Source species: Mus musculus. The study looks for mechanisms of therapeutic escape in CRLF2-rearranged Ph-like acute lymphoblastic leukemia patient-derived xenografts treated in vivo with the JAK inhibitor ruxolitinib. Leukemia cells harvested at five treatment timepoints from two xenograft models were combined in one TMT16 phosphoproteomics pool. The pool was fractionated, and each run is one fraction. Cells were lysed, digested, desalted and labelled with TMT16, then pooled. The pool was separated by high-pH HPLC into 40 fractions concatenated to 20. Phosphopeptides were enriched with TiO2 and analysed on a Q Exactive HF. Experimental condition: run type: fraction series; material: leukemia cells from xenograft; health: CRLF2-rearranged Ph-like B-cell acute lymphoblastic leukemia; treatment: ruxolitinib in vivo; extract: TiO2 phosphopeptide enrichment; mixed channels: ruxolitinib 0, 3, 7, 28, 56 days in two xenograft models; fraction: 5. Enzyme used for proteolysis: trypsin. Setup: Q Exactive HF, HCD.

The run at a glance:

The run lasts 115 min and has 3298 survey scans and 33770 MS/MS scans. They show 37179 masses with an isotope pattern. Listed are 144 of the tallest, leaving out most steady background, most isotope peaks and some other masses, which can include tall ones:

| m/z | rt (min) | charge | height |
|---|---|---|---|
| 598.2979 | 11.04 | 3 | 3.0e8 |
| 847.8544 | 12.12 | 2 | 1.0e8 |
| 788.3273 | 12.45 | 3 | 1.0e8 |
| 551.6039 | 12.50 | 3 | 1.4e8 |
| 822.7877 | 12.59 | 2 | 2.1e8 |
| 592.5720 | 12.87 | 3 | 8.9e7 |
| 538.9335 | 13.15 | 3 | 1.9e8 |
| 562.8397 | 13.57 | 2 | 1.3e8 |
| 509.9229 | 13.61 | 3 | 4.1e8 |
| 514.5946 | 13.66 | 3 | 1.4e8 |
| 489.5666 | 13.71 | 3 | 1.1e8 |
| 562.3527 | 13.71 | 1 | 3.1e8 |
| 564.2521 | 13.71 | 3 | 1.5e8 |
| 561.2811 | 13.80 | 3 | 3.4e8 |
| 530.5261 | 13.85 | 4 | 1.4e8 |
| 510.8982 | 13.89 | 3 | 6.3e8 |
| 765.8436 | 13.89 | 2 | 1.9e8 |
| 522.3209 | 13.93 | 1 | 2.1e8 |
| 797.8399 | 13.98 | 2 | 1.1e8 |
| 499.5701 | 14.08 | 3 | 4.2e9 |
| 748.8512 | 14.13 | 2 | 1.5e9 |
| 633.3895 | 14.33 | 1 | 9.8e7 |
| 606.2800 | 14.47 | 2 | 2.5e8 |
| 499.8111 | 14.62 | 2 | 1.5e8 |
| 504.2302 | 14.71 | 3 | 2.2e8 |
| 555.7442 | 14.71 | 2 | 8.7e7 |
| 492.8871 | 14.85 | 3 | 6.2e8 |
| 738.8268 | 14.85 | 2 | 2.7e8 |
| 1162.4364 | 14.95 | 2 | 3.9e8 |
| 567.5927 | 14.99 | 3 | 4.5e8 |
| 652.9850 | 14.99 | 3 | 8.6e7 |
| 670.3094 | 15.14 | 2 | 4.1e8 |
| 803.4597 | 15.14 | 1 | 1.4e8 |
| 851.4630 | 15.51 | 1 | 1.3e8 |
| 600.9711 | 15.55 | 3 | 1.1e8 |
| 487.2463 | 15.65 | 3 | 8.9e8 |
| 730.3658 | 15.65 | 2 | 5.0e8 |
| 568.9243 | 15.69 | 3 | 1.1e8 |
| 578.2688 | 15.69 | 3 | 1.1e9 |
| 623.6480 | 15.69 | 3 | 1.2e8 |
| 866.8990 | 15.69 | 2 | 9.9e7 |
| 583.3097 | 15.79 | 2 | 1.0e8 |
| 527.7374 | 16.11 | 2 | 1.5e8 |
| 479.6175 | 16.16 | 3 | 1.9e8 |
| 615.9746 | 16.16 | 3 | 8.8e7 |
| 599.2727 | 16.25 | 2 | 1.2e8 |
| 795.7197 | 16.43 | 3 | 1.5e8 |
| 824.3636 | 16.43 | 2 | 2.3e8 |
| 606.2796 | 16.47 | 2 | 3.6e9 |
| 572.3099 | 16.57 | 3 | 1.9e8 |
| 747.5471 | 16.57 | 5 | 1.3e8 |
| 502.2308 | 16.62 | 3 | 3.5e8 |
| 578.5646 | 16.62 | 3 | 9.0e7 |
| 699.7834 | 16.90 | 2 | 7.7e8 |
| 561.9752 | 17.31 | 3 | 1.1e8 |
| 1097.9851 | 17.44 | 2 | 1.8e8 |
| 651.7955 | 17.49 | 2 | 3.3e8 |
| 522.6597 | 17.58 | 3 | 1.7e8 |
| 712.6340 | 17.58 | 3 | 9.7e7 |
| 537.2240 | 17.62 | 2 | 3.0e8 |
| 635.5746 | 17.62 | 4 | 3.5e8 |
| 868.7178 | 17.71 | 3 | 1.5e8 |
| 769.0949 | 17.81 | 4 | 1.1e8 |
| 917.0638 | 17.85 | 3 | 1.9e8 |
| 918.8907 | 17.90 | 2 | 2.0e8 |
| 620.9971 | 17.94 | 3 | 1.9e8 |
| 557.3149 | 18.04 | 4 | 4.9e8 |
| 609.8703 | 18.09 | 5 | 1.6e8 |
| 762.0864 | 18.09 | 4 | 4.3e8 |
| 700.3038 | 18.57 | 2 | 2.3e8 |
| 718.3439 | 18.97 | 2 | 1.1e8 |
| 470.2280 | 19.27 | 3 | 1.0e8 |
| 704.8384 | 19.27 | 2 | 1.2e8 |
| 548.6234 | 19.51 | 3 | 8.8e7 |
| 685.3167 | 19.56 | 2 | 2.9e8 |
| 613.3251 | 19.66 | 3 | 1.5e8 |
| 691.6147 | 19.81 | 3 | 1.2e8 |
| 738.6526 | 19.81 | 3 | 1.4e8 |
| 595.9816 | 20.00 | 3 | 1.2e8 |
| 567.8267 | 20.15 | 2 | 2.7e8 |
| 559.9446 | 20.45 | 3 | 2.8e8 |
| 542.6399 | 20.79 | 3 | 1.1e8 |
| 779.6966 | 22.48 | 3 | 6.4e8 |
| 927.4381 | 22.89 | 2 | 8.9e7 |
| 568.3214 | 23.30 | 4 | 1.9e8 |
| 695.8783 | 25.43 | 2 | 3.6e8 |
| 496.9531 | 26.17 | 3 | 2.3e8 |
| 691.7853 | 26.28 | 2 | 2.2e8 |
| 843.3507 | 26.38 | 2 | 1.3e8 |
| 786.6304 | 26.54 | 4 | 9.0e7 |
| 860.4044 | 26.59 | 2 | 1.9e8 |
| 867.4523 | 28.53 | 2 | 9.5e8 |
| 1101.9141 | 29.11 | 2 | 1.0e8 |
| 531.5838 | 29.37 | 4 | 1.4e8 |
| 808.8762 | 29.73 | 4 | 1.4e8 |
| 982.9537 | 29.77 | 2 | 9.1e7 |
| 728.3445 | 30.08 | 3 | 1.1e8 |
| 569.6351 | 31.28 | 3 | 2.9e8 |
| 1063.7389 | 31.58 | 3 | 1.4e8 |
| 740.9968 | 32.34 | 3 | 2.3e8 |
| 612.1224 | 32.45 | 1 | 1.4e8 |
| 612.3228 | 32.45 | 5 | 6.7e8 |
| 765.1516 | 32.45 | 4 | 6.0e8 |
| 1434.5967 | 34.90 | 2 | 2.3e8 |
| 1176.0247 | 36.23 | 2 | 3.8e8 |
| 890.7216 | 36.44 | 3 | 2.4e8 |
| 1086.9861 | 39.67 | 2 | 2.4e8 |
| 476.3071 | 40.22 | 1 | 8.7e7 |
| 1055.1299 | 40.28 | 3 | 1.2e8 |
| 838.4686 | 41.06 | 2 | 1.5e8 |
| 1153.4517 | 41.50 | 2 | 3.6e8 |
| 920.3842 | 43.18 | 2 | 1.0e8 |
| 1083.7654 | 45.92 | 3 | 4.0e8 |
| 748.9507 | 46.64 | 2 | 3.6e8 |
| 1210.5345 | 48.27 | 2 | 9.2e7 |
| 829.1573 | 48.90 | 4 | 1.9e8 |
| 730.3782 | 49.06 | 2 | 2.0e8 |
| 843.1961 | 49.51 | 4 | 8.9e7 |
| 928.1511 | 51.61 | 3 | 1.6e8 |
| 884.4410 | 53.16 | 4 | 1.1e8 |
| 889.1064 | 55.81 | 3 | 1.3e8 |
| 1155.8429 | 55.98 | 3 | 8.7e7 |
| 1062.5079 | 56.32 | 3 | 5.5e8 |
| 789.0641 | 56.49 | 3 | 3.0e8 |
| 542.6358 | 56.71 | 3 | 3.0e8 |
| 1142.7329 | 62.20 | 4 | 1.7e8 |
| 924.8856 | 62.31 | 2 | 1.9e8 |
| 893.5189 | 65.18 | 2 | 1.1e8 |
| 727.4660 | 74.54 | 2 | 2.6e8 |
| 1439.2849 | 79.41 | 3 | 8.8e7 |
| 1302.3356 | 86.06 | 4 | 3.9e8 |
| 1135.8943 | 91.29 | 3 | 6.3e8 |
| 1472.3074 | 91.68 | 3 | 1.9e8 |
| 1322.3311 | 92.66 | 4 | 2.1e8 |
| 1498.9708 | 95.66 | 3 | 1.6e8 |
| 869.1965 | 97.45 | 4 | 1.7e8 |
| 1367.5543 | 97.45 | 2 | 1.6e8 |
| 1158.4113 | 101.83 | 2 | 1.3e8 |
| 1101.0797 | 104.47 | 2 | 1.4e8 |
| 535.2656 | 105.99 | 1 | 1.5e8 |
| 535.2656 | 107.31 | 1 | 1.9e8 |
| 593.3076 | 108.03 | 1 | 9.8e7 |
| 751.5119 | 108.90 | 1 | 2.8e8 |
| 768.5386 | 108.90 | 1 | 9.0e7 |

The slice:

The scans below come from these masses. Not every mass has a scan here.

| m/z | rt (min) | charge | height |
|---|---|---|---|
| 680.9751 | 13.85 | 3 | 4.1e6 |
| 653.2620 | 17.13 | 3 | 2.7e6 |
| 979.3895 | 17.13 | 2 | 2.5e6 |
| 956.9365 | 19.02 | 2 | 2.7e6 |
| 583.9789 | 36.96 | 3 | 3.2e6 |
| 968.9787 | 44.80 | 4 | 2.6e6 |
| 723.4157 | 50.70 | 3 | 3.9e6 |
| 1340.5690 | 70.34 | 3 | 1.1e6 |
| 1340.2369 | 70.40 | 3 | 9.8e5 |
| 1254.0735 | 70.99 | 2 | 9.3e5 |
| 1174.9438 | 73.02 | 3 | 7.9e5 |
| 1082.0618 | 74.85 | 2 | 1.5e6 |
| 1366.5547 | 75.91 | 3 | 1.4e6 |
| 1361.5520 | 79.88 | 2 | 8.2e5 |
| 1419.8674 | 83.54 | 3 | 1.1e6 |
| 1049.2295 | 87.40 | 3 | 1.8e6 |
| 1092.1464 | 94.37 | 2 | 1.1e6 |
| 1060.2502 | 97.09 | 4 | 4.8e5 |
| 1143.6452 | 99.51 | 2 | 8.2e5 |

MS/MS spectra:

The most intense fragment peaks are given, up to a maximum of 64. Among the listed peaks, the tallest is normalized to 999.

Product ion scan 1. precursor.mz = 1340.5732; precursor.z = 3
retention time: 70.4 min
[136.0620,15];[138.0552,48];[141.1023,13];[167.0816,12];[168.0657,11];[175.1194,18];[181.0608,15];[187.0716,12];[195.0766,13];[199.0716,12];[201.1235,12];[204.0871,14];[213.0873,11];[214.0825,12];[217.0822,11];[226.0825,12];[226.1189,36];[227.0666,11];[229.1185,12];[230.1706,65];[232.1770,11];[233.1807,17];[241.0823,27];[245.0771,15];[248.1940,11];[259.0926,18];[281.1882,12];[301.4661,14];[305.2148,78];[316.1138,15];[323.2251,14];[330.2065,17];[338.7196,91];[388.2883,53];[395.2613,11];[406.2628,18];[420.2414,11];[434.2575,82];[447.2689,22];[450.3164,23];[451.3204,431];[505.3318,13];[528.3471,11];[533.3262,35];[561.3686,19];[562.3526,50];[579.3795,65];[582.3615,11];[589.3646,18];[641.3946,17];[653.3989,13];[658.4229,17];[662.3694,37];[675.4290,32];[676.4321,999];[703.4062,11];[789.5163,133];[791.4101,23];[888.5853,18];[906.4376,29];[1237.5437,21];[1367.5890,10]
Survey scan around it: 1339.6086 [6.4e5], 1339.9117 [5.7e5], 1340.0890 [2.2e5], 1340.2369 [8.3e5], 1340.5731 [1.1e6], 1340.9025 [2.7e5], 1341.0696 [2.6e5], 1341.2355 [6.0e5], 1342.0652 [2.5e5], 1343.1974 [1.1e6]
Fragment matches: GE internal at 187.0716 | SE-18 internal at 199.0716 | VE-28 internal at 201.1235 | SE internal at 217.0822 | PQ internal at 226.1189 | ED-18 internal at 227.0666 | VE internal at 229.1185 | EE-18 internal at 241.0823 | ED internal at 245.0771 | EE internal at 259.0926 | tag ion at 305.2148 | GEE internal at 316.1138 | y3-17^2 at 330.2065 | y3^2 at 338.7196 | y4^2 at 395.2613 | a1 at 406.2628 | b1 at 434.2575 | y1 at 451.3204 | a2 at 505.3318 | b2 at 533.3262 | y2-18 at 561.3686 | y2-17 at 562.3526 | y2 at 579.3795 | y3-18 at 658.4229 | b3 at 662.3694 | y3 at 676.4321 | y4 at 789.5163 | b4 at 791.4101 | y5 at 888.5853 | b5 at 906.4376 | b8 at 1237.5437
Match: [TMTpro]-EVEEDSEDEEM[Oxidation]SEDEDDS[Phospho]SGEEEVVIPQK[TMTpro] as its M+2 isotope (30%) / [TMTpro]-EVEEDSEDEEM[Oxidation]SEDEDDSS[Phospho]GEEEVVIPQK[TMTpro] as its M+2 isotope (30%) / [TMTpro]-EVEEDSEDEEM[Oxidation]S[Phospho]EDEDDSSGEEEVVIPQK[TMTpro] as its M+2 isotope (25%) / other (15%)

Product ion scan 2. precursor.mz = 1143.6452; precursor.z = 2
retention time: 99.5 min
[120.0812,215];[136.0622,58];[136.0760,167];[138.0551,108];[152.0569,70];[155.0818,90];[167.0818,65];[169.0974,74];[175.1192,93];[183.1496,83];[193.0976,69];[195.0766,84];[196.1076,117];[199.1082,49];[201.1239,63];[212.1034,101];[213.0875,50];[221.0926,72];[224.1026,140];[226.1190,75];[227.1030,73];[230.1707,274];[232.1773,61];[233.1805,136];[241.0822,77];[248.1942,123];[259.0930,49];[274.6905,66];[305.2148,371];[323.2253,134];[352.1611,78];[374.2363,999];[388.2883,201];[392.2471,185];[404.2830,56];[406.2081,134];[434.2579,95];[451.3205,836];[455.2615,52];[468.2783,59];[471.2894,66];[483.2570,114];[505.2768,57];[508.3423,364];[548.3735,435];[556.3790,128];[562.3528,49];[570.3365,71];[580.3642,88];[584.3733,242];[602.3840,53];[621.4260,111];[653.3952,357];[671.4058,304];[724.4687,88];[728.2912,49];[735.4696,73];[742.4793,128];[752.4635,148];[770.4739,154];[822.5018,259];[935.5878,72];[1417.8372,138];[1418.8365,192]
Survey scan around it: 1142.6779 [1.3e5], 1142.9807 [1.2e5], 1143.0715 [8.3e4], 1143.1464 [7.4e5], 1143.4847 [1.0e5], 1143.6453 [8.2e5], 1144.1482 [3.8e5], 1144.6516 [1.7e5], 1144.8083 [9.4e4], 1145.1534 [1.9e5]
Fragment matches: PGG internal at 212.1034 | tag ion at 305.2148 | b1 at 392.2471 | y1 at 451.3205 | b2-18 at 471.2894 | PGGSAL internal at 483.2570 | y2 at 508.3423 | b3-18 at 584.3733 | b3 at 602.3840 | y3 at 621.4260 | b4-98 at 671.4058 | y4 at 735.4696 | b5-98 at 770.4739 | y5 at 822.5018 | y6 at 935.5878 | y12 at 1417.8372 | y12 iso1 at 1418.8365
Match: [TMTpro]-SPIS[Phospho]VPGGSALISNLGK[TMTpro] as its M+1 isotope (50%) / [TMTpro]-S[Phospho]PISVPGGSALISNLGK[TMTpro] as its M+1 isotope (45%)

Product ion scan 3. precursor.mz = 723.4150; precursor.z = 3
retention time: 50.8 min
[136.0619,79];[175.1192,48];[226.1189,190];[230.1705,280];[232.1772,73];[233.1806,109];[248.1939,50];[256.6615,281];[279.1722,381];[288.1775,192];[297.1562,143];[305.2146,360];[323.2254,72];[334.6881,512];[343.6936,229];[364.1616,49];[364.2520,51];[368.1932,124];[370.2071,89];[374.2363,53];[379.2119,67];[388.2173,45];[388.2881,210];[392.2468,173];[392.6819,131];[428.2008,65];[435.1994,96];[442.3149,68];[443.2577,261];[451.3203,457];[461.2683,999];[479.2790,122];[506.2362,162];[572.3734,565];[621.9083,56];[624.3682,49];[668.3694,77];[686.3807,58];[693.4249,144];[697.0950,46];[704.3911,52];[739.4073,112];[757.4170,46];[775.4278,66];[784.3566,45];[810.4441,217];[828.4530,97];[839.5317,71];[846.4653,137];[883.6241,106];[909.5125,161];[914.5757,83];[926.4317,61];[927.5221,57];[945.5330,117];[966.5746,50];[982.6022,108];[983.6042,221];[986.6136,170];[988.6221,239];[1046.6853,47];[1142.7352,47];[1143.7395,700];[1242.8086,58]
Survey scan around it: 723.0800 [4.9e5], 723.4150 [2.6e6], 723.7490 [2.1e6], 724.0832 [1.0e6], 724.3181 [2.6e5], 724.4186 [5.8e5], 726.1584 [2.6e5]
Fragment matches: PQA internal at 297.1562 | tag ion at 305.2146 | a1 at 364.2520 | PQAA internal at 368.1932 | QAAV internal at 370.2071 | b1 at 392.2468 | y2^2 at 442.3149 | y1 at 451.3203 | b2-98 at 461.2683 | y4^2 at 572.3734 | y5^2 at 621.9083 | b4-98 at 686.3807 | PYK[TMTpro] internal at 693.4249 | b5-98 at 757.4170 | b4 at 784.3566 | b6-98 at 828.4530 | y2 at 883.6241 | b6 at 926.4317 | b7-98 at 927.5221 | y3 at 1046.6853 | y4 at 1143.7395 | y5 at 1242.8086
Match: [TMTpro]-SS[Phospho]PQAAVPYK[TMTpro]K[TMTpro] (98%)

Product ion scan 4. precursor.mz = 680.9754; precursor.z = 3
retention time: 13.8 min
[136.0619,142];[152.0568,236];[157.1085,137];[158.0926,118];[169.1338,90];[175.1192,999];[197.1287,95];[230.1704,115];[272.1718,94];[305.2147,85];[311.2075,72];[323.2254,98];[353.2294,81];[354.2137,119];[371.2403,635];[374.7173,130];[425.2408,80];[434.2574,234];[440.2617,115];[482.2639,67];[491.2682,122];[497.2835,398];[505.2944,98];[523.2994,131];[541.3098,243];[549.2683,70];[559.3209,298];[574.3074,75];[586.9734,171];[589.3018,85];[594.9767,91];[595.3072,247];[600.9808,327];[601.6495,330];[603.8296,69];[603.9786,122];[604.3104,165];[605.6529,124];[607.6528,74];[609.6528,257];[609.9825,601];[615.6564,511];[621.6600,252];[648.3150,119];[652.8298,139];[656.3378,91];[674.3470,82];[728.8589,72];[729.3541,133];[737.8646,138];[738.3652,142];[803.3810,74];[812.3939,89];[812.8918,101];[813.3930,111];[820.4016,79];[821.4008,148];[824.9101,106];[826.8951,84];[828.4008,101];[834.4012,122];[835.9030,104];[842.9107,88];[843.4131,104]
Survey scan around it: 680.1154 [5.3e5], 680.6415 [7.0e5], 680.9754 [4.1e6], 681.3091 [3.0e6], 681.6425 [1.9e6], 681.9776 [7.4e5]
Fragment matches: y1-18 at 157.1085 | y1-17 at 158.0926 | y1 at 175.1192 | tag ion at 305.2147 | y3-18 at 353.2294 | y3-17 at 354.2137 | y3 at 371.2403 | b1 at 434.2574 | y4-98 at 440.2617 | b2 at 505.2944 | y5-98 at 541.3098 | precursor-98^3 at 648.3150 | b9-98^2 at 652.8298 | y6-98 at 656.3378 | b4 at 828.4008
Match: [TMTpro]-EAS[Phospho]RESSRDTS[Phospho]PVR (35%) / [TMTpro]-EASRES[Phospho]SRDTS[Phospho]PVR (30%) / [TMTpro]-EASRESS[Phospho]RDTS[Phospho]PVR (30%)

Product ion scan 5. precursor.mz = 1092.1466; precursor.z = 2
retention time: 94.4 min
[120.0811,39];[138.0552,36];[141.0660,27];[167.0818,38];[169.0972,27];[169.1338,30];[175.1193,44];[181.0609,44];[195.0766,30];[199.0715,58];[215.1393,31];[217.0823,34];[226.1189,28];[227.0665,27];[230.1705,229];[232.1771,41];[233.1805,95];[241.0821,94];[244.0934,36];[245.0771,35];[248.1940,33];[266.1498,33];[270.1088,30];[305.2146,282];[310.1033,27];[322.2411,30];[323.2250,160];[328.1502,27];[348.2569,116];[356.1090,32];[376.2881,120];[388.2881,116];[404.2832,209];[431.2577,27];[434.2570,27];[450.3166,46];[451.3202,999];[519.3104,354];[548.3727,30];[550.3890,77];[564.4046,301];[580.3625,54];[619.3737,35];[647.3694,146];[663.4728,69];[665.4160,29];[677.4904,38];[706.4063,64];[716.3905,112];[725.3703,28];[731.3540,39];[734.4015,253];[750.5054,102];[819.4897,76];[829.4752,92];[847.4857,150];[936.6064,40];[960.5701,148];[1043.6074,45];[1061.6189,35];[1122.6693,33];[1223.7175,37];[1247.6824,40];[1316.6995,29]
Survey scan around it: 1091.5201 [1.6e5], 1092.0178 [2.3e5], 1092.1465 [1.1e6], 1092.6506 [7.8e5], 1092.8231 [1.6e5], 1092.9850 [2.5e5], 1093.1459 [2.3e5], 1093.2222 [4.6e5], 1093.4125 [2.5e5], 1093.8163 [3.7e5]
Fragment matches: ES-18 internal at 199.0715 | LT internal at 215.1393 | ES internal at 217.0823 | DQ internal at 244.0934 | tag ion at 305.2146 | a1 at 376.2881 | b1 at 404.2832 | y1 at 451.3202 | b2 at 519.3104 | y2 at 564.4046 | a3 at 619.3737 | b3 at 647.3694 | y3 at 663.4728 | a4 at 706.4063 | b4-18 at 716.3905 | b4 at 734.4015 | y4 at 750.5054 | a5 at 819.4897 | b5-18 at 829.4752 | b5 at 847.4857 | y6 at 936.6064 | b6 at 960.5701 | b7-18 at 1043.6074 | b7 at 1061.6189 | y8 at 1122.6693 | y9 at 1223.7175 | b9 at 1247.6824 | b10-18 at 1316.6995
Match: [TMTpro]-VDQSILTGESVSVIK[TMTpro] (99%)

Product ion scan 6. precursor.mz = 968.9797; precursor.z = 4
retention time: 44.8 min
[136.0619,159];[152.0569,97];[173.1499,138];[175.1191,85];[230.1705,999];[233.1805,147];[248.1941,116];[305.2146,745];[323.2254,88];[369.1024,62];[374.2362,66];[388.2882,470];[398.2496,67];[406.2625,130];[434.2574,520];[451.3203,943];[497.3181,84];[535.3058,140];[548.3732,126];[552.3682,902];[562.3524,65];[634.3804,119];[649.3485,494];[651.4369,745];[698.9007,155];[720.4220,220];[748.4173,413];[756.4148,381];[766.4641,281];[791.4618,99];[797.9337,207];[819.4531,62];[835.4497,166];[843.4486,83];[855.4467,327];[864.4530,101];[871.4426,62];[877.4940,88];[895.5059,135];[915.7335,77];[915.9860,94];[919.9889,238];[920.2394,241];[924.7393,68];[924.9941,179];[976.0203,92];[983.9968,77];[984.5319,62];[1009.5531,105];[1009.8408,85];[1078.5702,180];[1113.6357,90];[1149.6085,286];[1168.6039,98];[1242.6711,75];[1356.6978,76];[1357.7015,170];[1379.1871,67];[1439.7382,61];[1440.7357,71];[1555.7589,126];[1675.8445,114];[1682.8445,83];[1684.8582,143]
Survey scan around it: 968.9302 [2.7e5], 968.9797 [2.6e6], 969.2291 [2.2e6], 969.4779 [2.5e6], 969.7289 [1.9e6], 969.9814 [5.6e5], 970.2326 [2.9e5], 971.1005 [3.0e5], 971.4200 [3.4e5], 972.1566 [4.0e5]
Fragment matches: tag ion at 305.2146 | a1 at 406.2625 | b1 at 434.2574 | y1 at 451.3203 | b2 at 535.3058 | y2 at 552.3682 | K[TMTpro]E internal at 562.3524 | b6^2 at 634.3804 | b3 at 649.3485 | y3 at 651.4369 | b7^2 at 698.9007 | a4 at 720.4220 | b4 at 748.4173 | b8^2 at 756.4148 | y4 at 766.4641 | y9-98^2 at 791.4618 | b9-98^2 at 797.9337 | QEEK[TMTpro] internal at 819.4531 | b5 at 835.4497 | b10-98^2 at 855.4467 | y5-18 at 877.4940 | y5 at 895.5059 | b12-98^2 at 983.9968 | y12-98^2 at 984.5319 | y6 at 1009.5531 | y7-98 at 1078.5702 | y8-98 at 1149.6085
Match: [TMTpro]-ETNVSK[TMTpro]EDT[Phospho]DQEEK[TMTpro]AS[Phospho]NEDVTK[TMTpro] (99%)

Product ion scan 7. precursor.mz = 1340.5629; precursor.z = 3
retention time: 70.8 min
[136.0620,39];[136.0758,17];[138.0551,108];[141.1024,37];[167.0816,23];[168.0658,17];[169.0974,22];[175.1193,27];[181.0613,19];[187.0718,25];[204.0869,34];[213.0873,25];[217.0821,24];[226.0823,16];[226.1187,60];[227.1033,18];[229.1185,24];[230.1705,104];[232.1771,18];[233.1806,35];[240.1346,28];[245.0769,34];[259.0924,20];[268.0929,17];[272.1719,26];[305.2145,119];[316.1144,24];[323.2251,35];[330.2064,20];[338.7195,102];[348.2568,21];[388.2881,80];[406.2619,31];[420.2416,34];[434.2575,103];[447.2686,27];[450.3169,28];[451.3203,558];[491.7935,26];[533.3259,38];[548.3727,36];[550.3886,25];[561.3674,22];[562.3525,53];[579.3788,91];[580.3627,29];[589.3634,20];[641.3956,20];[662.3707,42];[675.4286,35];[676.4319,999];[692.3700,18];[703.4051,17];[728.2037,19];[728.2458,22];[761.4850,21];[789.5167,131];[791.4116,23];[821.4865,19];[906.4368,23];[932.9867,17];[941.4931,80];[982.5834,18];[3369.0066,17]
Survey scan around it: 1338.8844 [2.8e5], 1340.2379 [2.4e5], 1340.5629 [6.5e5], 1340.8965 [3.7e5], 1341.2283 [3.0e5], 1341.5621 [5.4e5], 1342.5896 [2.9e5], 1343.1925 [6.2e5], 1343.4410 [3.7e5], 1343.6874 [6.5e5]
Fragment matches: GE internal at 187.0718 | SE internal at 217.0821 | PQ internal at 226.1187 | VE internal at 229.1185 | ED internal at 245.0769 | EE internal at 259.0924 | tag ion at 305.2145 | GEE internal at 316.1144 | y3-17^2 at 330.2064 | y3^2 at 338.7195 | a1 at 406.2619 | b1 at 434.2575 | y1 at 451.3203 | b2 at 533.3259 | y2-18 at 561.3674 | y2-17 at 562.3525 | y2 at 579.3788 | b3 at 662.3707 | y3 at 676.4319 | y4 at 789.5167 | b4 at 791.4116 | b5 at 906.4368
Match: [TMTpro]-EVEEDS[Phospho]EDEEM[Oxidation]SEDEDDSSGEEEVVIPQK[TMTpro] as its M+2 isotope (35%) / [TMTpro]-EVEEDSEDEEM[Oxidation]SEDEDDS[Phospho]SGEEEVVIPQK[TMTpro] as its M+2 isotope (20%) / [TMTpro]-EVEEDSEDEEM[Oxidation]SEDEDDSS[Phospho]GEEEVVIPQK[TMTpro] as its M+2 isotope (20%) / [TMTpro]-EVEEDSEDEEM[Oxidation]S[Phospho]EDEDDSSGEEEVVIPQK[TMTpro] as its M+2 isotope (15%)

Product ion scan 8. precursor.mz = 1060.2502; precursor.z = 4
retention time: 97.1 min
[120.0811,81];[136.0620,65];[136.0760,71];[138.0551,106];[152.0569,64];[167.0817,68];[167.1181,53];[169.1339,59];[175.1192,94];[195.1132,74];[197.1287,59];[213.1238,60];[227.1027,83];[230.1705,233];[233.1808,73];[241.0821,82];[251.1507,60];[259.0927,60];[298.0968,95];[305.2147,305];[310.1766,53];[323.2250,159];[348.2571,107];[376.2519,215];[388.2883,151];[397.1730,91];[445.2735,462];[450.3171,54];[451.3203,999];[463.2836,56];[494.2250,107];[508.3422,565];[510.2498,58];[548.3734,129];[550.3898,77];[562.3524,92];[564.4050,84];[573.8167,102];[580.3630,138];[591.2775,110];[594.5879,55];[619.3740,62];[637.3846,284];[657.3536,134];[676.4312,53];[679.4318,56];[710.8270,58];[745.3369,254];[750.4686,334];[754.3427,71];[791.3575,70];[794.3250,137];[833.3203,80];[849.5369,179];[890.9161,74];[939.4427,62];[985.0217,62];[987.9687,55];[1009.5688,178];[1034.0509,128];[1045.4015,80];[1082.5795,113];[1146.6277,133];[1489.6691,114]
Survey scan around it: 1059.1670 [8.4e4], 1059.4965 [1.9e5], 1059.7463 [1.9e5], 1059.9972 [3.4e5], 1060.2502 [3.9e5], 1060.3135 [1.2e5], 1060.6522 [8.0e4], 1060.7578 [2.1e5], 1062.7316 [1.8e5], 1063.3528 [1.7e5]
Fragment matches: PP-28 internal at 167.1181 | PP internal at 195.1132 | LH internal at 251.1507 | HC[Carbamidomethyl] internal at 298.0968 | tag ion at 305.2147 | a1 at 348.2571 | b1 at 376.2519 | PPSD internal at 397.1730 | b2-98 at 445.2735 | y1 at 451.3203 | PPPSD internal at 494.2250 | y2 at 508.3422 | LHC[Carbamidomethyl]V internal at 510.2498 | y7^2 at 573.8167 | PPPPSD internal at 591.2775 | y3-18 at 619.3740 | y3 at 637.3846 | y4 at 750.4686 | y5 at 849.5369 | y15^2 at 985.0217 | y6 at 1009.5688 | y7 at 1146.6277
Match: [TMTpro]-AS[Phospho]PGS[Phospho]SSGGDRS[Phospho]PPPPPPPPPSDEALLHC[Carbamidomethyl]VLEGK[TMTpro] (15%) / [TMTpro]-AS[Phospho]PGSS[Phospho]SGGDRS[Phospho]PPPPPPPPPSDEALLHC[Carbamidomethyl]VLEGK[TMTpro] (15%) / [TMTpro]-AS[Phospho]PGSSS[Phospho]GGDRS[Phospho]PPPPPPPPPSDEALLHC[Carbamidomethyl]VLEGK[TMTpro] (15%) / [TMTpro]-ASPGS[Phospho]S[Phospho]SGGDRS[Phospho]PPPPPPPPPSDEALLHC[Carbamidomethyl]VLEGK[TMTpro] (10%) / other (45%)

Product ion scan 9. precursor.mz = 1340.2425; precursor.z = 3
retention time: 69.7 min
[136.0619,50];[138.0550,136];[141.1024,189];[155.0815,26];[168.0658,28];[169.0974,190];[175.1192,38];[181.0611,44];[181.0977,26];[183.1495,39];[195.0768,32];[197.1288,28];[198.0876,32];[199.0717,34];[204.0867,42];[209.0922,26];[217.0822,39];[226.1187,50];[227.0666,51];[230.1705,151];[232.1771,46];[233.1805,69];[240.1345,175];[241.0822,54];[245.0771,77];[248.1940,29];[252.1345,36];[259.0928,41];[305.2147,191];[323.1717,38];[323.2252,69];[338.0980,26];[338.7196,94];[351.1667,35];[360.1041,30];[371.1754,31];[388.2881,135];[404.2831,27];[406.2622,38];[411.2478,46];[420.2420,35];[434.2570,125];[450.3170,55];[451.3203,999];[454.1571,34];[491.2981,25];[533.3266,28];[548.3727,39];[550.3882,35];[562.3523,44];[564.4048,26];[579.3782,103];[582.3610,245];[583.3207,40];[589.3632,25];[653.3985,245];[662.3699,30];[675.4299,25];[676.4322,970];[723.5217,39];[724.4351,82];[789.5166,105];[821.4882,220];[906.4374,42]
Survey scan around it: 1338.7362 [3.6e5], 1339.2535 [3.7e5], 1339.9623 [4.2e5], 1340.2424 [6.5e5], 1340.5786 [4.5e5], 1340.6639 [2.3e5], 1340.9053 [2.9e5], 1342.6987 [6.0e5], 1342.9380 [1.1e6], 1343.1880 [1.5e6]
Fragment matches: SE-18 internal at 199.0717 | SE internal at 217.0822 | PQ internal at 226.1187 | ED-18 internal at 227.0666 | EE-18 internal at 241.0822 | ED internal at 245.0771 | EE internal at 259.0928 | tag ion at 305.2147 | y3^2 at 338.7196 | DED internal at 360.1041 | a1 at 406.2622 | b1 at 434.2570 | y1 at 451.3203 | b2 at 533.3266 | y2-17 at 562.3523 | y2 at 579.3782 | b3 at 662.3699 | y3 at 676.4322 | y4 at 789.5166 | b5 at 906.4374
Match: [TMTpro]-EVEEDS[Phospho]EDEEM[Oxidation]SEDEDDSSGEEEVVIPQK[TMTpro] as its M+1 isotope (30%) / [TMTpro]-EVEEDSEDEEM[Oxidation]SEDEDDS[Phospho]SGEEEVVIPQK[TMTpro] as its M+1 isotope (20%) / [TMTpro]-EVEEDSEDEEM[Oxidation]SEDEDDSS[Phospho]GEEEVVIPQK[TMTpro] as its M+1 isotope (20%) / [TMTpro]-EVEEDSEDEEM[Oxidation]S[Phospho]EDEDDSSGEEEVVIPQK[TMTpro] as its M+1 isotope (15%)

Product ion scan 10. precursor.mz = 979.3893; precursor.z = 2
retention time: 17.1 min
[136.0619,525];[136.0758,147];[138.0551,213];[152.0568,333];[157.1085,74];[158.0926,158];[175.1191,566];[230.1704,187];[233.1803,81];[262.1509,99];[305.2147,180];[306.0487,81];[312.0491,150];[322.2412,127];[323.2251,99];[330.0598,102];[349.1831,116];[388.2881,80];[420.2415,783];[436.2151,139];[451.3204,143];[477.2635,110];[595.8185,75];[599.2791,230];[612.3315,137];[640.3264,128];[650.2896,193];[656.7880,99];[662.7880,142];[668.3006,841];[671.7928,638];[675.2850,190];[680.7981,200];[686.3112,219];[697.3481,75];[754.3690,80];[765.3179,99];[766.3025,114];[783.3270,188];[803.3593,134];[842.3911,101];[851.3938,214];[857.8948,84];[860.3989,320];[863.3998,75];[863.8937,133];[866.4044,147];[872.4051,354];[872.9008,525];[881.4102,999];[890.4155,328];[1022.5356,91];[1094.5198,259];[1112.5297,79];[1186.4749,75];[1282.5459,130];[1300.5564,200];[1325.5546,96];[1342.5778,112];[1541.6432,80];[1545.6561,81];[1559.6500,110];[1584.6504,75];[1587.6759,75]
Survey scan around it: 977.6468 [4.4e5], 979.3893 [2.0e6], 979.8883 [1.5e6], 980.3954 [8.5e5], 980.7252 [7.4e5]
Fragment matches: imm. Y at 136.0758 | y1-18 at 157.1085 | y1-17 at 158.0926 | y1 at 175.1191 | y2 at 262.1509 | tag ion at 305.2147 | y3 at 349.1831 | b1 at 420.2415 | y4 at 436.2151 | b2 at 477.2635 | y5 at 599.2791 | a3 at 612.3315 | b3 at 640.3264 | y6-98 at 668.3006 | b4 at 697.3481 | b5 at 754.3690 | y7-98 at 783.3270 | b8-98 at 1094.5198
Match: [TMTpro]-DGYGGS[Phospho]RDS[Phospho]YSSSR (99%)

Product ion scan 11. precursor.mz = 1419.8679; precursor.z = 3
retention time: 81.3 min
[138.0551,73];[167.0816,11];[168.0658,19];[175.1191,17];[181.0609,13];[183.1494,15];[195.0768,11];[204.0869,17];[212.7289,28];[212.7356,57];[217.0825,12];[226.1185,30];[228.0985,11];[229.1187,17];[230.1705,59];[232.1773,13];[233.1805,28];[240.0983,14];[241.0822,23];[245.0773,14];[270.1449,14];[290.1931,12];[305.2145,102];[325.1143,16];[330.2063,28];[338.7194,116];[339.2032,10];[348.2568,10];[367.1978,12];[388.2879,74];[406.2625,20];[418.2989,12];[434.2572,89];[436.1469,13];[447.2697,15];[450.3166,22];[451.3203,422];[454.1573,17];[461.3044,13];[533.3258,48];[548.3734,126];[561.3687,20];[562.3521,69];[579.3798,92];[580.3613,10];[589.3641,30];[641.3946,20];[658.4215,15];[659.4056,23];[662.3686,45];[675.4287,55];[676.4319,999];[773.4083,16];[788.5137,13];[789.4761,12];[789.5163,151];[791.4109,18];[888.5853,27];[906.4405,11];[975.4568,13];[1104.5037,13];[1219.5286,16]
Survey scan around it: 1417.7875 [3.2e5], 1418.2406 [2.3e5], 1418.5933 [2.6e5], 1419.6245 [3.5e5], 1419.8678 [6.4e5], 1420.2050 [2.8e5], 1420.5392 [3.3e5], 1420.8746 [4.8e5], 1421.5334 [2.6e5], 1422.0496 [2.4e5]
Fragment matches: ED-28 internal at 217.0825 | PQ internal at 226.1185 | VE internal at 229.1187 | ED internal at 245.0773 | y2^2 at 290.1931 | tag ion at 305.2145 | y3-17^2 at 330.2063 | y3^2 at 338.7194 | IPQ internal at 339.2032 | a1 at 406.2625 | b1 at 434.2572 | y1 at 451.3203 | b2 at 533.3258 | y2-18 at 561.3687 | y2-17 at 562.3521 | y2 at 579.3798 | y3-18 at 658.4215 | y3-17 at 659.4056 | b3 at 662.3686 | y3 at 676.4319 | b4-18 at 773.4083 | y4 at 789.5163 | b4 at 791.4109 | y5 at 888.5853 | b5 at 906.4405 | b6-98 at 975.4568 | b7-98 at 1104.5037 | b8-98 at 1219.5286
Match: [TMTpro]-EVEEDS[Phospho]EDEEM[Oxidation]S[Phospho]EDEDDS[Phospho]S[Phospho]GEEEVVIPQK[TMTpro] (85%) / other (15%)

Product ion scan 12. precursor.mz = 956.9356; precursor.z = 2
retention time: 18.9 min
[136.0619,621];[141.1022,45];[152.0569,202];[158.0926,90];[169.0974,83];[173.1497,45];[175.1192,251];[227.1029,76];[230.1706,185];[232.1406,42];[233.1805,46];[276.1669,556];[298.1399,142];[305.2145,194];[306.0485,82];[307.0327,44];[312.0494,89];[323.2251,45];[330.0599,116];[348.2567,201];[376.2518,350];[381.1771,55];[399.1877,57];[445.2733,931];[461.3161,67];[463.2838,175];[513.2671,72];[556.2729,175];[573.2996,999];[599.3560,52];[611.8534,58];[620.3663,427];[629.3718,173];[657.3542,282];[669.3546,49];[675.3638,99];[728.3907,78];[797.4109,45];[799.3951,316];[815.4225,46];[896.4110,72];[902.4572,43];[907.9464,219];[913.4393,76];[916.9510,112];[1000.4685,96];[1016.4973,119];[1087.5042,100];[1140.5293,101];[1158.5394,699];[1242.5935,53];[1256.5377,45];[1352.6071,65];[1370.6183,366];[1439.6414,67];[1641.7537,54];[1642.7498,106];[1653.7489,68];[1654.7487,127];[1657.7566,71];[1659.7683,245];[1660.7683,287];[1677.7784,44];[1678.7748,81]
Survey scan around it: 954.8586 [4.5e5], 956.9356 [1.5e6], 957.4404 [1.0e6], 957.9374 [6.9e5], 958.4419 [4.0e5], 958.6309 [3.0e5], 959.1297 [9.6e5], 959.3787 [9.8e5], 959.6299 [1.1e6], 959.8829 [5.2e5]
Fragment matches: PA-28 internal at 141.1022 | y1-17 at 158.0926 | PA internal at 169.0974 | y1 at 175.1192 | PE internal at 227.1029 | y2 at 276.1669 | EPA internal at 298.1399 | tag ion at 305.2145 | a1 at 348.2567 | b1 at 376.2518 | PAET internal at 399.1877 | b2-98 at 445.2733 | y5-17 at 556.2729 | y5 at 573.2996 | b4-98 at 657.3542 | b5-98 at 728.3907 | y7 at 799.3951 | b6-98 at 815.4225 | y8-17 at 896.4110 | b7-98 at 902.4572 | precursor-98^2 at 907.9464 | y8 at 913.4393 | y9 at 1000.4685 | b8-98 at 1016.4973 | y10 at 1087.5042 | y11-18 at 1140.5293 | y11 at 1158.5394 | b10-98 at 1242.5935 | y12-17 at 1256.5377 | y13-18 at 1352.6071 | y13 at 1370.6183 | y14-98 at 1439.6414
Match: [TMTpro]-AS[Phospho]PDASSNPEPAETR (99%)

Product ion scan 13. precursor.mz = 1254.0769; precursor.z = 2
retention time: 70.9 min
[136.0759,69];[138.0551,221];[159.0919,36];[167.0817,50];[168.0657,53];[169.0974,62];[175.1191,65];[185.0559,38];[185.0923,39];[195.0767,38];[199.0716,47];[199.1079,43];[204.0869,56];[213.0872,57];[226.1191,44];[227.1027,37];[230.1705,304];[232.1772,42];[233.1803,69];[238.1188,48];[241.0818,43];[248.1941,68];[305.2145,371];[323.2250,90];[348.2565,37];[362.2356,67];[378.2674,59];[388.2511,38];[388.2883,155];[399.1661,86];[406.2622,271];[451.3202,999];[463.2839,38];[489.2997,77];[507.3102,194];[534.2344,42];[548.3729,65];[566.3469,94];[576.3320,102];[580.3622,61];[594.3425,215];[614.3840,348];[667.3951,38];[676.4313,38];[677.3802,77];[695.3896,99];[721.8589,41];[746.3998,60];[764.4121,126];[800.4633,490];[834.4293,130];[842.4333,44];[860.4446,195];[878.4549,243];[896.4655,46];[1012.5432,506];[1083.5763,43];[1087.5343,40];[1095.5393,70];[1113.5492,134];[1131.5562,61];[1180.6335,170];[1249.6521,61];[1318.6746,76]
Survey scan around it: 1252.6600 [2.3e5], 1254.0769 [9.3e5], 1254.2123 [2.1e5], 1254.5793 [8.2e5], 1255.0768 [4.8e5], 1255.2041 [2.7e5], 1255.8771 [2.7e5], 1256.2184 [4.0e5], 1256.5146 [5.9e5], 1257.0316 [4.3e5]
Fragment matches: imm. Y at 136.0759 | imm. W at 159.0919 | PA internal at 169.0974 | PD-28 internal at 185.0923 | PD internal at 213.0872 | tag ion at 305.2145 | a1 at 378.2674 | PDW internal at 399.1661 | b1 at 406.2622 | y1 at 451.3202 | b2-18 at 489.2997 | b2 at 507.3102 | a3 at 566.3469 | b3-18 at 576.3320 | b3 at 594.3425 | y2 at 614.3840 | a4 at 667.3951 | b4-18 at 677.3802 | b4 at 695.3896 | b5-18 at 764.4121 | y3 at 800.4633 | b6-18 at 878.4549 | b6 at 896.4655 | y5 at 1012.5432 | y6 at 1083.5763 | y7 at 1180.6335 | y8-98 at 1249.6521
Match: [TMTpro]-TTSTSNPS[Phospho]S[Phospho]PAPDWYK[TMTpro] (75%) / [TMTpro]-TTSTS[Phospho]NPSS[Phospho]PAPDWYK[TMTpro] (20%)

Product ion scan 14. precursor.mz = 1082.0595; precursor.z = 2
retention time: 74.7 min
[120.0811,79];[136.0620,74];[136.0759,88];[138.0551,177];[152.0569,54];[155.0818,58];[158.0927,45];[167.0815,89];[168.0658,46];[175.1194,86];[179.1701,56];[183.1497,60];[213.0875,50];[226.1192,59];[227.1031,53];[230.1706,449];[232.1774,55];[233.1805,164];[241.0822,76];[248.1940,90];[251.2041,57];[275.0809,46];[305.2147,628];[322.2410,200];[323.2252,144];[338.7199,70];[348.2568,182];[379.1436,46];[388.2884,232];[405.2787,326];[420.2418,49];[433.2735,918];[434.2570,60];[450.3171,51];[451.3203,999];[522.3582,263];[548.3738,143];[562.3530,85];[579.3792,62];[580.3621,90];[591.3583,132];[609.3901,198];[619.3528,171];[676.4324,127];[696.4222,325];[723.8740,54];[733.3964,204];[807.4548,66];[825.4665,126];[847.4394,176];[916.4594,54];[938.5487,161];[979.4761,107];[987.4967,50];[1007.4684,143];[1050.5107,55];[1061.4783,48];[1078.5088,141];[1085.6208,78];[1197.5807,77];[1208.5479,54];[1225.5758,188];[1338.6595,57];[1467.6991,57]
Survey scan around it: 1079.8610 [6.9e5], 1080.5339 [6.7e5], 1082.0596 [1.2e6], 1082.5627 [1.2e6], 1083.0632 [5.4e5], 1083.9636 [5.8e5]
Fragment matches: imm. F at 120.0811 | NC[Carbamidomethyl] internal at 275.0809 | tag ion at 305.2147 | C[Carbamidomethyl]AF internal at 379.1436 | a1 at 405.2787 | b1 at 433.2735 | y1 at 451.3203 | y2 at 522.3582 | a2 at 591.3583 | y3 at 609.3901 | b2 at 619.3528 | y4 at 696.4222 | b3 at 733.3964 | y5-18 at 807.4548 | y5 at 825.4665 | b4 at 847.4394 | y6 at 938.5487 | a5 at 979.4761 | b5 at 1007.4684 | a6 at 1050.5107 | b6-17 at 1061.4783 | b6 at 1078.5088 | y7 at 1085.6208 | a7 at 1197.5807 | b7-17 at 1208.5479 | b7 at 1225.5758 | b8 at 1338.6595 | b9 at 1467.6991
Match: [TMTpro]-QWNNC[Carbamidomethyl]AFLESSAK[TMTpro] (99%)

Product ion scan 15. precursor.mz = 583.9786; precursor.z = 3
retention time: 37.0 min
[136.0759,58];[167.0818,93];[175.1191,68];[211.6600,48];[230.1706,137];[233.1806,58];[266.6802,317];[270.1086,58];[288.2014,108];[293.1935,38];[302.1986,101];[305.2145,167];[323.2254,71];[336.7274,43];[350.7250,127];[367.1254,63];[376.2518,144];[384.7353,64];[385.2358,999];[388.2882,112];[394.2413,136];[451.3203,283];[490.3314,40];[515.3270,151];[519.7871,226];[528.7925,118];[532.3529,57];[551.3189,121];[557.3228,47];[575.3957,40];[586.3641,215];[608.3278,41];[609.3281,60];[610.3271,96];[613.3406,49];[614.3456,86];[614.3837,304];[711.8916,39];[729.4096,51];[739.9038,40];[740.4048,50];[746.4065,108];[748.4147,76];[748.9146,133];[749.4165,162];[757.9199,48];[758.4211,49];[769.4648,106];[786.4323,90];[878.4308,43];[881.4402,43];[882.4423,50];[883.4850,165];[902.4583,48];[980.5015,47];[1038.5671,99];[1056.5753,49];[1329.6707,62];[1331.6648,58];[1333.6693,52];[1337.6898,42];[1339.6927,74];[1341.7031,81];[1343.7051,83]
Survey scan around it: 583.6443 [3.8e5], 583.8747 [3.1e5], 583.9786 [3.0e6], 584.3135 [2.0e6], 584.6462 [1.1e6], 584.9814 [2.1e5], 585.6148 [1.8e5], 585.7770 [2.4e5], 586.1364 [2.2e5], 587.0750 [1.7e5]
Fragment matches: imm. Y at 136.0759 | b2^2 at 266.6802 | PGD internal at 270.1086 | b3-18^2 at 293.1935 | b3^2 at 302.1986 | tag ion at 305.2145 | b4^2 at 350.7250 | b1 at 376.2518 | b5-98^2 at 385.2358 | y1 at 451.3203 | b2-17 at 515.3270 | b8-98^2 at 519.7871 | b2 at 532.3529 | precursor-98^3 at 551.3189 | a3 at 575.3957 | b3-17 at 586.3641 | y2 at 614.3837 | y3 at 729.4096 | b5-98 at 769.4648 | y4 at 786.4323 | y5 at 883.4850 | b8-98 at 1038.5671
Match: [TMTpro]-ARAPS[Phospho]PGDYK[TMTpro] (99%)

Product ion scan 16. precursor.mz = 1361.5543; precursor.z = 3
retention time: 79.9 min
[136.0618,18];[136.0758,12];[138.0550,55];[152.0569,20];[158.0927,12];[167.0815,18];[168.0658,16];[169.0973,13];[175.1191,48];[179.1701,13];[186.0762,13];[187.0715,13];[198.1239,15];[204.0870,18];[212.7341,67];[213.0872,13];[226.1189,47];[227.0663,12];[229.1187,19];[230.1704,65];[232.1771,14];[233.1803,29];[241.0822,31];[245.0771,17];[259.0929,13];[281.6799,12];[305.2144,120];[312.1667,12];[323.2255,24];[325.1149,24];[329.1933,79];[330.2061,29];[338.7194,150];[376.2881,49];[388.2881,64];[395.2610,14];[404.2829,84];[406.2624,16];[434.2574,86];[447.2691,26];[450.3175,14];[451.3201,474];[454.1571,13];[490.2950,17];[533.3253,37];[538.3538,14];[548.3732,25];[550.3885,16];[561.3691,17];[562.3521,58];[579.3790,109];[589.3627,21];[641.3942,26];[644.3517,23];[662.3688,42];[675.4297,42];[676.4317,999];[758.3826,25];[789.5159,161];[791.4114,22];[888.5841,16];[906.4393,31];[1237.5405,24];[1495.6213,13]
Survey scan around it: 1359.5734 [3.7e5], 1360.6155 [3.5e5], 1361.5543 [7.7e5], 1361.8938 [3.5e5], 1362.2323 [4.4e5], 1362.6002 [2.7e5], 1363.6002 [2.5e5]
Fragment matches: GE internal at 187.0715 | PQ-28 internal at 198.1239 | PQ internal at 226.1189 | ED-18 internal at 227.0663 | VE internal at 229.1187 | EE-18 internal at 241.0822 | ED internal at 245.0771 | EE internal at 259.0929 | y2-17^2 at 281.6799 | tag ion at 305.2144 | y3-17^2 at 330.2061 | y3^2 at 338.7194 | y4^2 at 395.2610 | a1 at 406.2624 | b1 at 434.2574 | y1 at 451.3201 | b2 at 533.3253 | y2-18 at 561.3691 | y2-17 at 562.3521 | y2 at 579.3790 | b3-18 at 644.3517 | b3 at 662.3688 | y3 at 676.4317 | y4 at 789.5159 | b4 at 791.4114 | y5 at 888.5841 | b5 at 906.4393 | b8 at 1237.5405 | b10 at 1495.6213
Match: [TMTpro]-EVEEDSEDEEMS[Phospho]EDEDDS[Phospho]SGEEEVVIPQK[TMTpro] as its M+1 isotope (30%) / [TMTpro]-EVEEDSEDEEMS[Phospho]EDEDDSS[Phospho]GEEEVVIPQK[TMTpro] as its M+1 isotope (30%) / [TMTpro]-EVEEDSEDEEMSEDEDDS[Phospho]S[Phospho]GEEEVVIPQK[TMTpro] as its M+1 isotope (30%)

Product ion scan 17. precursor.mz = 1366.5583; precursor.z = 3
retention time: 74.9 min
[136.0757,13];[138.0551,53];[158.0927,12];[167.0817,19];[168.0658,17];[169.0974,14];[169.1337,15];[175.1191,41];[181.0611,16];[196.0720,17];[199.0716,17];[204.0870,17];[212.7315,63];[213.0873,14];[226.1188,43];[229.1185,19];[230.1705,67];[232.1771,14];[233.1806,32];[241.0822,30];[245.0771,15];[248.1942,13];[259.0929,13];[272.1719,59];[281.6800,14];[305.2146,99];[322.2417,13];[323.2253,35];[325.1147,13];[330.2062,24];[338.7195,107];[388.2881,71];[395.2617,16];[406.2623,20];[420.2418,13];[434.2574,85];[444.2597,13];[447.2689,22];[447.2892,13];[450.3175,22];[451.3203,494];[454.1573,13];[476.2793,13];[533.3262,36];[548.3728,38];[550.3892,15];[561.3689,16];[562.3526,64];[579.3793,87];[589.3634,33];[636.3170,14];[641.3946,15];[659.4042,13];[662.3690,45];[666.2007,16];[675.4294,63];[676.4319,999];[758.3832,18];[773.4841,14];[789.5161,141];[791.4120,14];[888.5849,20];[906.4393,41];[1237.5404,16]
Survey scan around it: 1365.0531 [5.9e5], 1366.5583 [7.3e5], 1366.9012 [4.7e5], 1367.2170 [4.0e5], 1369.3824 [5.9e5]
Fragment matches: PQ internal at 226.1188 | VE internal at 229.1185 | EE-18 internal at 241.0822 | ED internal at 245.0771 | EE internal at 259.0929 | y2-17^2 at 281.6800 | tag ion at 305.2146 | y3-17^2 at 330.2062 | y3^2 at 338.7195 | y4^2 at 395.2617 | a1 at 406.2623 | b1 at 434.2574 | y1 at 451.3203 | b2 at 533.3262 | y2-18 at 561.3689 | y2-17 at 562.3526 | y2 at 579.3793 | y3-17 at 659.4042 | b3 at 662.3690 | y3 at 676.4319 | y4 at 789.5161 | b4 at 791.4120 | y5 at 888.5849 | b5 at 906.4393 | b8 at 1237.5404
Match: [TMTpro]-EVEEDSEDEEM[Oxidation]SEDEDDS[Phospho]S[Phospho]GEEEVVIPQK[TMTpro] (25%) / [TMTpro]-EVEEDSEDEEM[Oxidation]S[Phospho]EDEDDS[Phospho]SGEEEVVIPQK[TMTpro] (25%) / [TMTpro]-EVEEDSEDEEM[Oxidation]S[Phospho]EDEDDSS[Phospho]GEEEVVIPQK[TMTpro] (25%) / other (25%)

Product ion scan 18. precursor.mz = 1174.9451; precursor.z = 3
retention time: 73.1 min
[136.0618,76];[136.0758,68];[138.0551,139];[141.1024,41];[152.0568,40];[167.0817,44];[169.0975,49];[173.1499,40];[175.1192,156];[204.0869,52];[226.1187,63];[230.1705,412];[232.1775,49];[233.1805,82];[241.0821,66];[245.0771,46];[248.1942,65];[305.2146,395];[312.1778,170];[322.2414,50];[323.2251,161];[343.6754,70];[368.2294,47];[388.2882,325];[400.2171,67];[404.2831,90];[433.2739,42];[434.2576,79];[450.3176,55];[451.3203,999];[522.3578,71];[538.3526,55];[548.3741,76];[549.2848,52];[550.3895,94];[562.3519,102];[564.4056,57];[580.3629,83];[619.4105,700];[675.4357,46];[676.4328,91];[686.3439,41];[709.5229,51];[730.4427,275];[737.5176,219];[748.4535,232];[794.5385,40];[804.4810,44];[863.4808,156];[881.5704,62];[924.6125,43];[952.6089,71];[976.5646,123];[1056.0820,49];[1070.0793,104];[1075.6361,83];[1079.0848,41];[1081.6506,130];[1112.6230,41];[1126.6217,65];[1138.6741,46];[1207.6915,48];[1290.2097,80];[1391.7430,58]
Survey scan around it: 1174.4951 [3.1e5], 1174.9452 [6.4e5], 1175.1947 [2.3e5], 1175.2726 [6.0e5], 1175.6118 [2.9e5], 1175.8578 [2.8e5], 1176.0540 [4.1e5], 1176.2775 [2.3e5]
Fragment matches: PA-28 internal at 141.1024 | PA internal at 169.0975 | DE internal at 245.0771 | tag ion at 305.2146 | y1 at 451.3203 | y2 at 522.3578 | y3 at 619.4105 | a1 at 709.5229 | y4-18 at 730.4427 | b1 at 737.5176 | y4 at 748.4535 | b2 at 794.5385 | y5 at 863.4808 | b3 at 881.5704 | a4 at 924.6125 | b4 at 952.6089 | y6 at 976.5646 | y7 at 1075.6361 | b5 at 1081.6506 | b6 at 1138.6741 | b7-98 at 1207.6915
Match: [TMTpro]-K[TMTpro]GSAEGS[Phospho]S[Phospho]DEEGK[TMTpro]LVIDEPAK[TMTpro] (99%)

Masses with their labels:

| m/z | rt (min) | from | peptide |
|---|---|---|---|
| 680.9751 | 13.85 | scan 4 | [TMTpro]-EAS[Phospho]RESSRDTS[Phospho]PVR (site uncertain) |
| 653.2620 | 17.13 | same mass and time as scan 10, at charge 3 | [TMTpro]-DGYGGS[Phospho]RDS[Phospho]YSSSR |
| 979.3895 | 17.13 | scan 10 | [TMTpro]-DGYGGS[Phospho]RDS[Phospho]YSSSR |
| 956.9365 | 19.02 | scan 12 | [TMTpro]-AS[Phospho]PDASSNPEPAETR |
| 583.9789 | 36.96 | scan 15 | [TMTpro]-ARAPS[Phospho]PGDYK[TMTpro] |
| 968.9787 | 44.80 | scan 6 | [TMTpro]-ETNVSK[TMTpro]EDT[Phospho]DQEEK[TMTpro]AS[Phospho]NEDVTK[TMTpro] |
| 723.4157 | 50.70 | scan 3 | [TMTpro]-SS[Phospho]PQAAVPYK[TMTpro]K[TMTpro] |
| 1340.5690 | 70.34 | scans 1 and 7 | [TMTpro]-EVEEDS[Phospho]EDEEM[Oxidation]SEDEDDSSGEEEVVIPQK[TMTpro] as its M+2 isotope (site uncertain) |
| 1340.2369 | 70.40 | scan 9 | [TMTpro]-EVEEDS[Phospho]EDEEM[Oxidation]SEDEDDSSGEEEVVIPQK[TMTpro] as its M+1 isotope (site uncertain) |
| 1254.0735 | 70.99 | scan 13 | [TMTpro]-TTSTSNPS[Phospho]S[Phospho]PAPDWYK[TMTpro] (site uncertain) |
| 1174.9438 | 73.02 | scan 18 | [TMTpro]-K[TMTpro]GSAEGS[Phospho]S[Phospho]DEEGK[TMTpro]LVIDEPAK[TMTpro] |
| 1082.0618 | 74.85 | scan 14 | [TMTpro]-QWNNC[Carbamidomethyl]AFLESSAK[TMTpro] |
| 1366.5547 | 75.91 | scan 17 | [TMTpro]-EVEEDSEDEEM[Oxidation]SEDEDDS[Phospho]S[Phospho]GEEEVVIPQK[TMTpro] (only a guess) |
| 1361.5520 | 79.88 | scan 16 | [TMTpro]-EVEEDSEDEEMS[Phospho]EDEDDS[Phospho]SGEEEVVIPQK[TMTpro] as its M+1 isotope (site uncertain) |
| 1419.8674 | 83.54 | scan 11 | [TMTpro]-EVEEDS[Phospho]EDEEM[Oxidation]S[Phospho]EDEDDS[Phospho]S[Phospho]GEEEVVIPQK[TMTpro] |
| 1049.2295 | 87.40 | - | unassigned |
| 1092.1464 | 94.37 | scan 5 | [TMTpro]-VDQSILTGESVSVIK[TMTpro] |
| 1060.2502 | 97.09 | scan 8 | [TMTpro]-AS[Phospho]PGS[Phospho]SSGGDRS[Phospho]PPPPPPPPPSDEALLHC[Carbamidomethyl]VLEGK[TMTpro] (only a guess) |
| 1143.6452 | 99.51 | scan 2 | [TMTpro]-SPIS[Phospho]VPGGSALISNLGK[TMTpro] as its M+1 isotope (site uncertain) |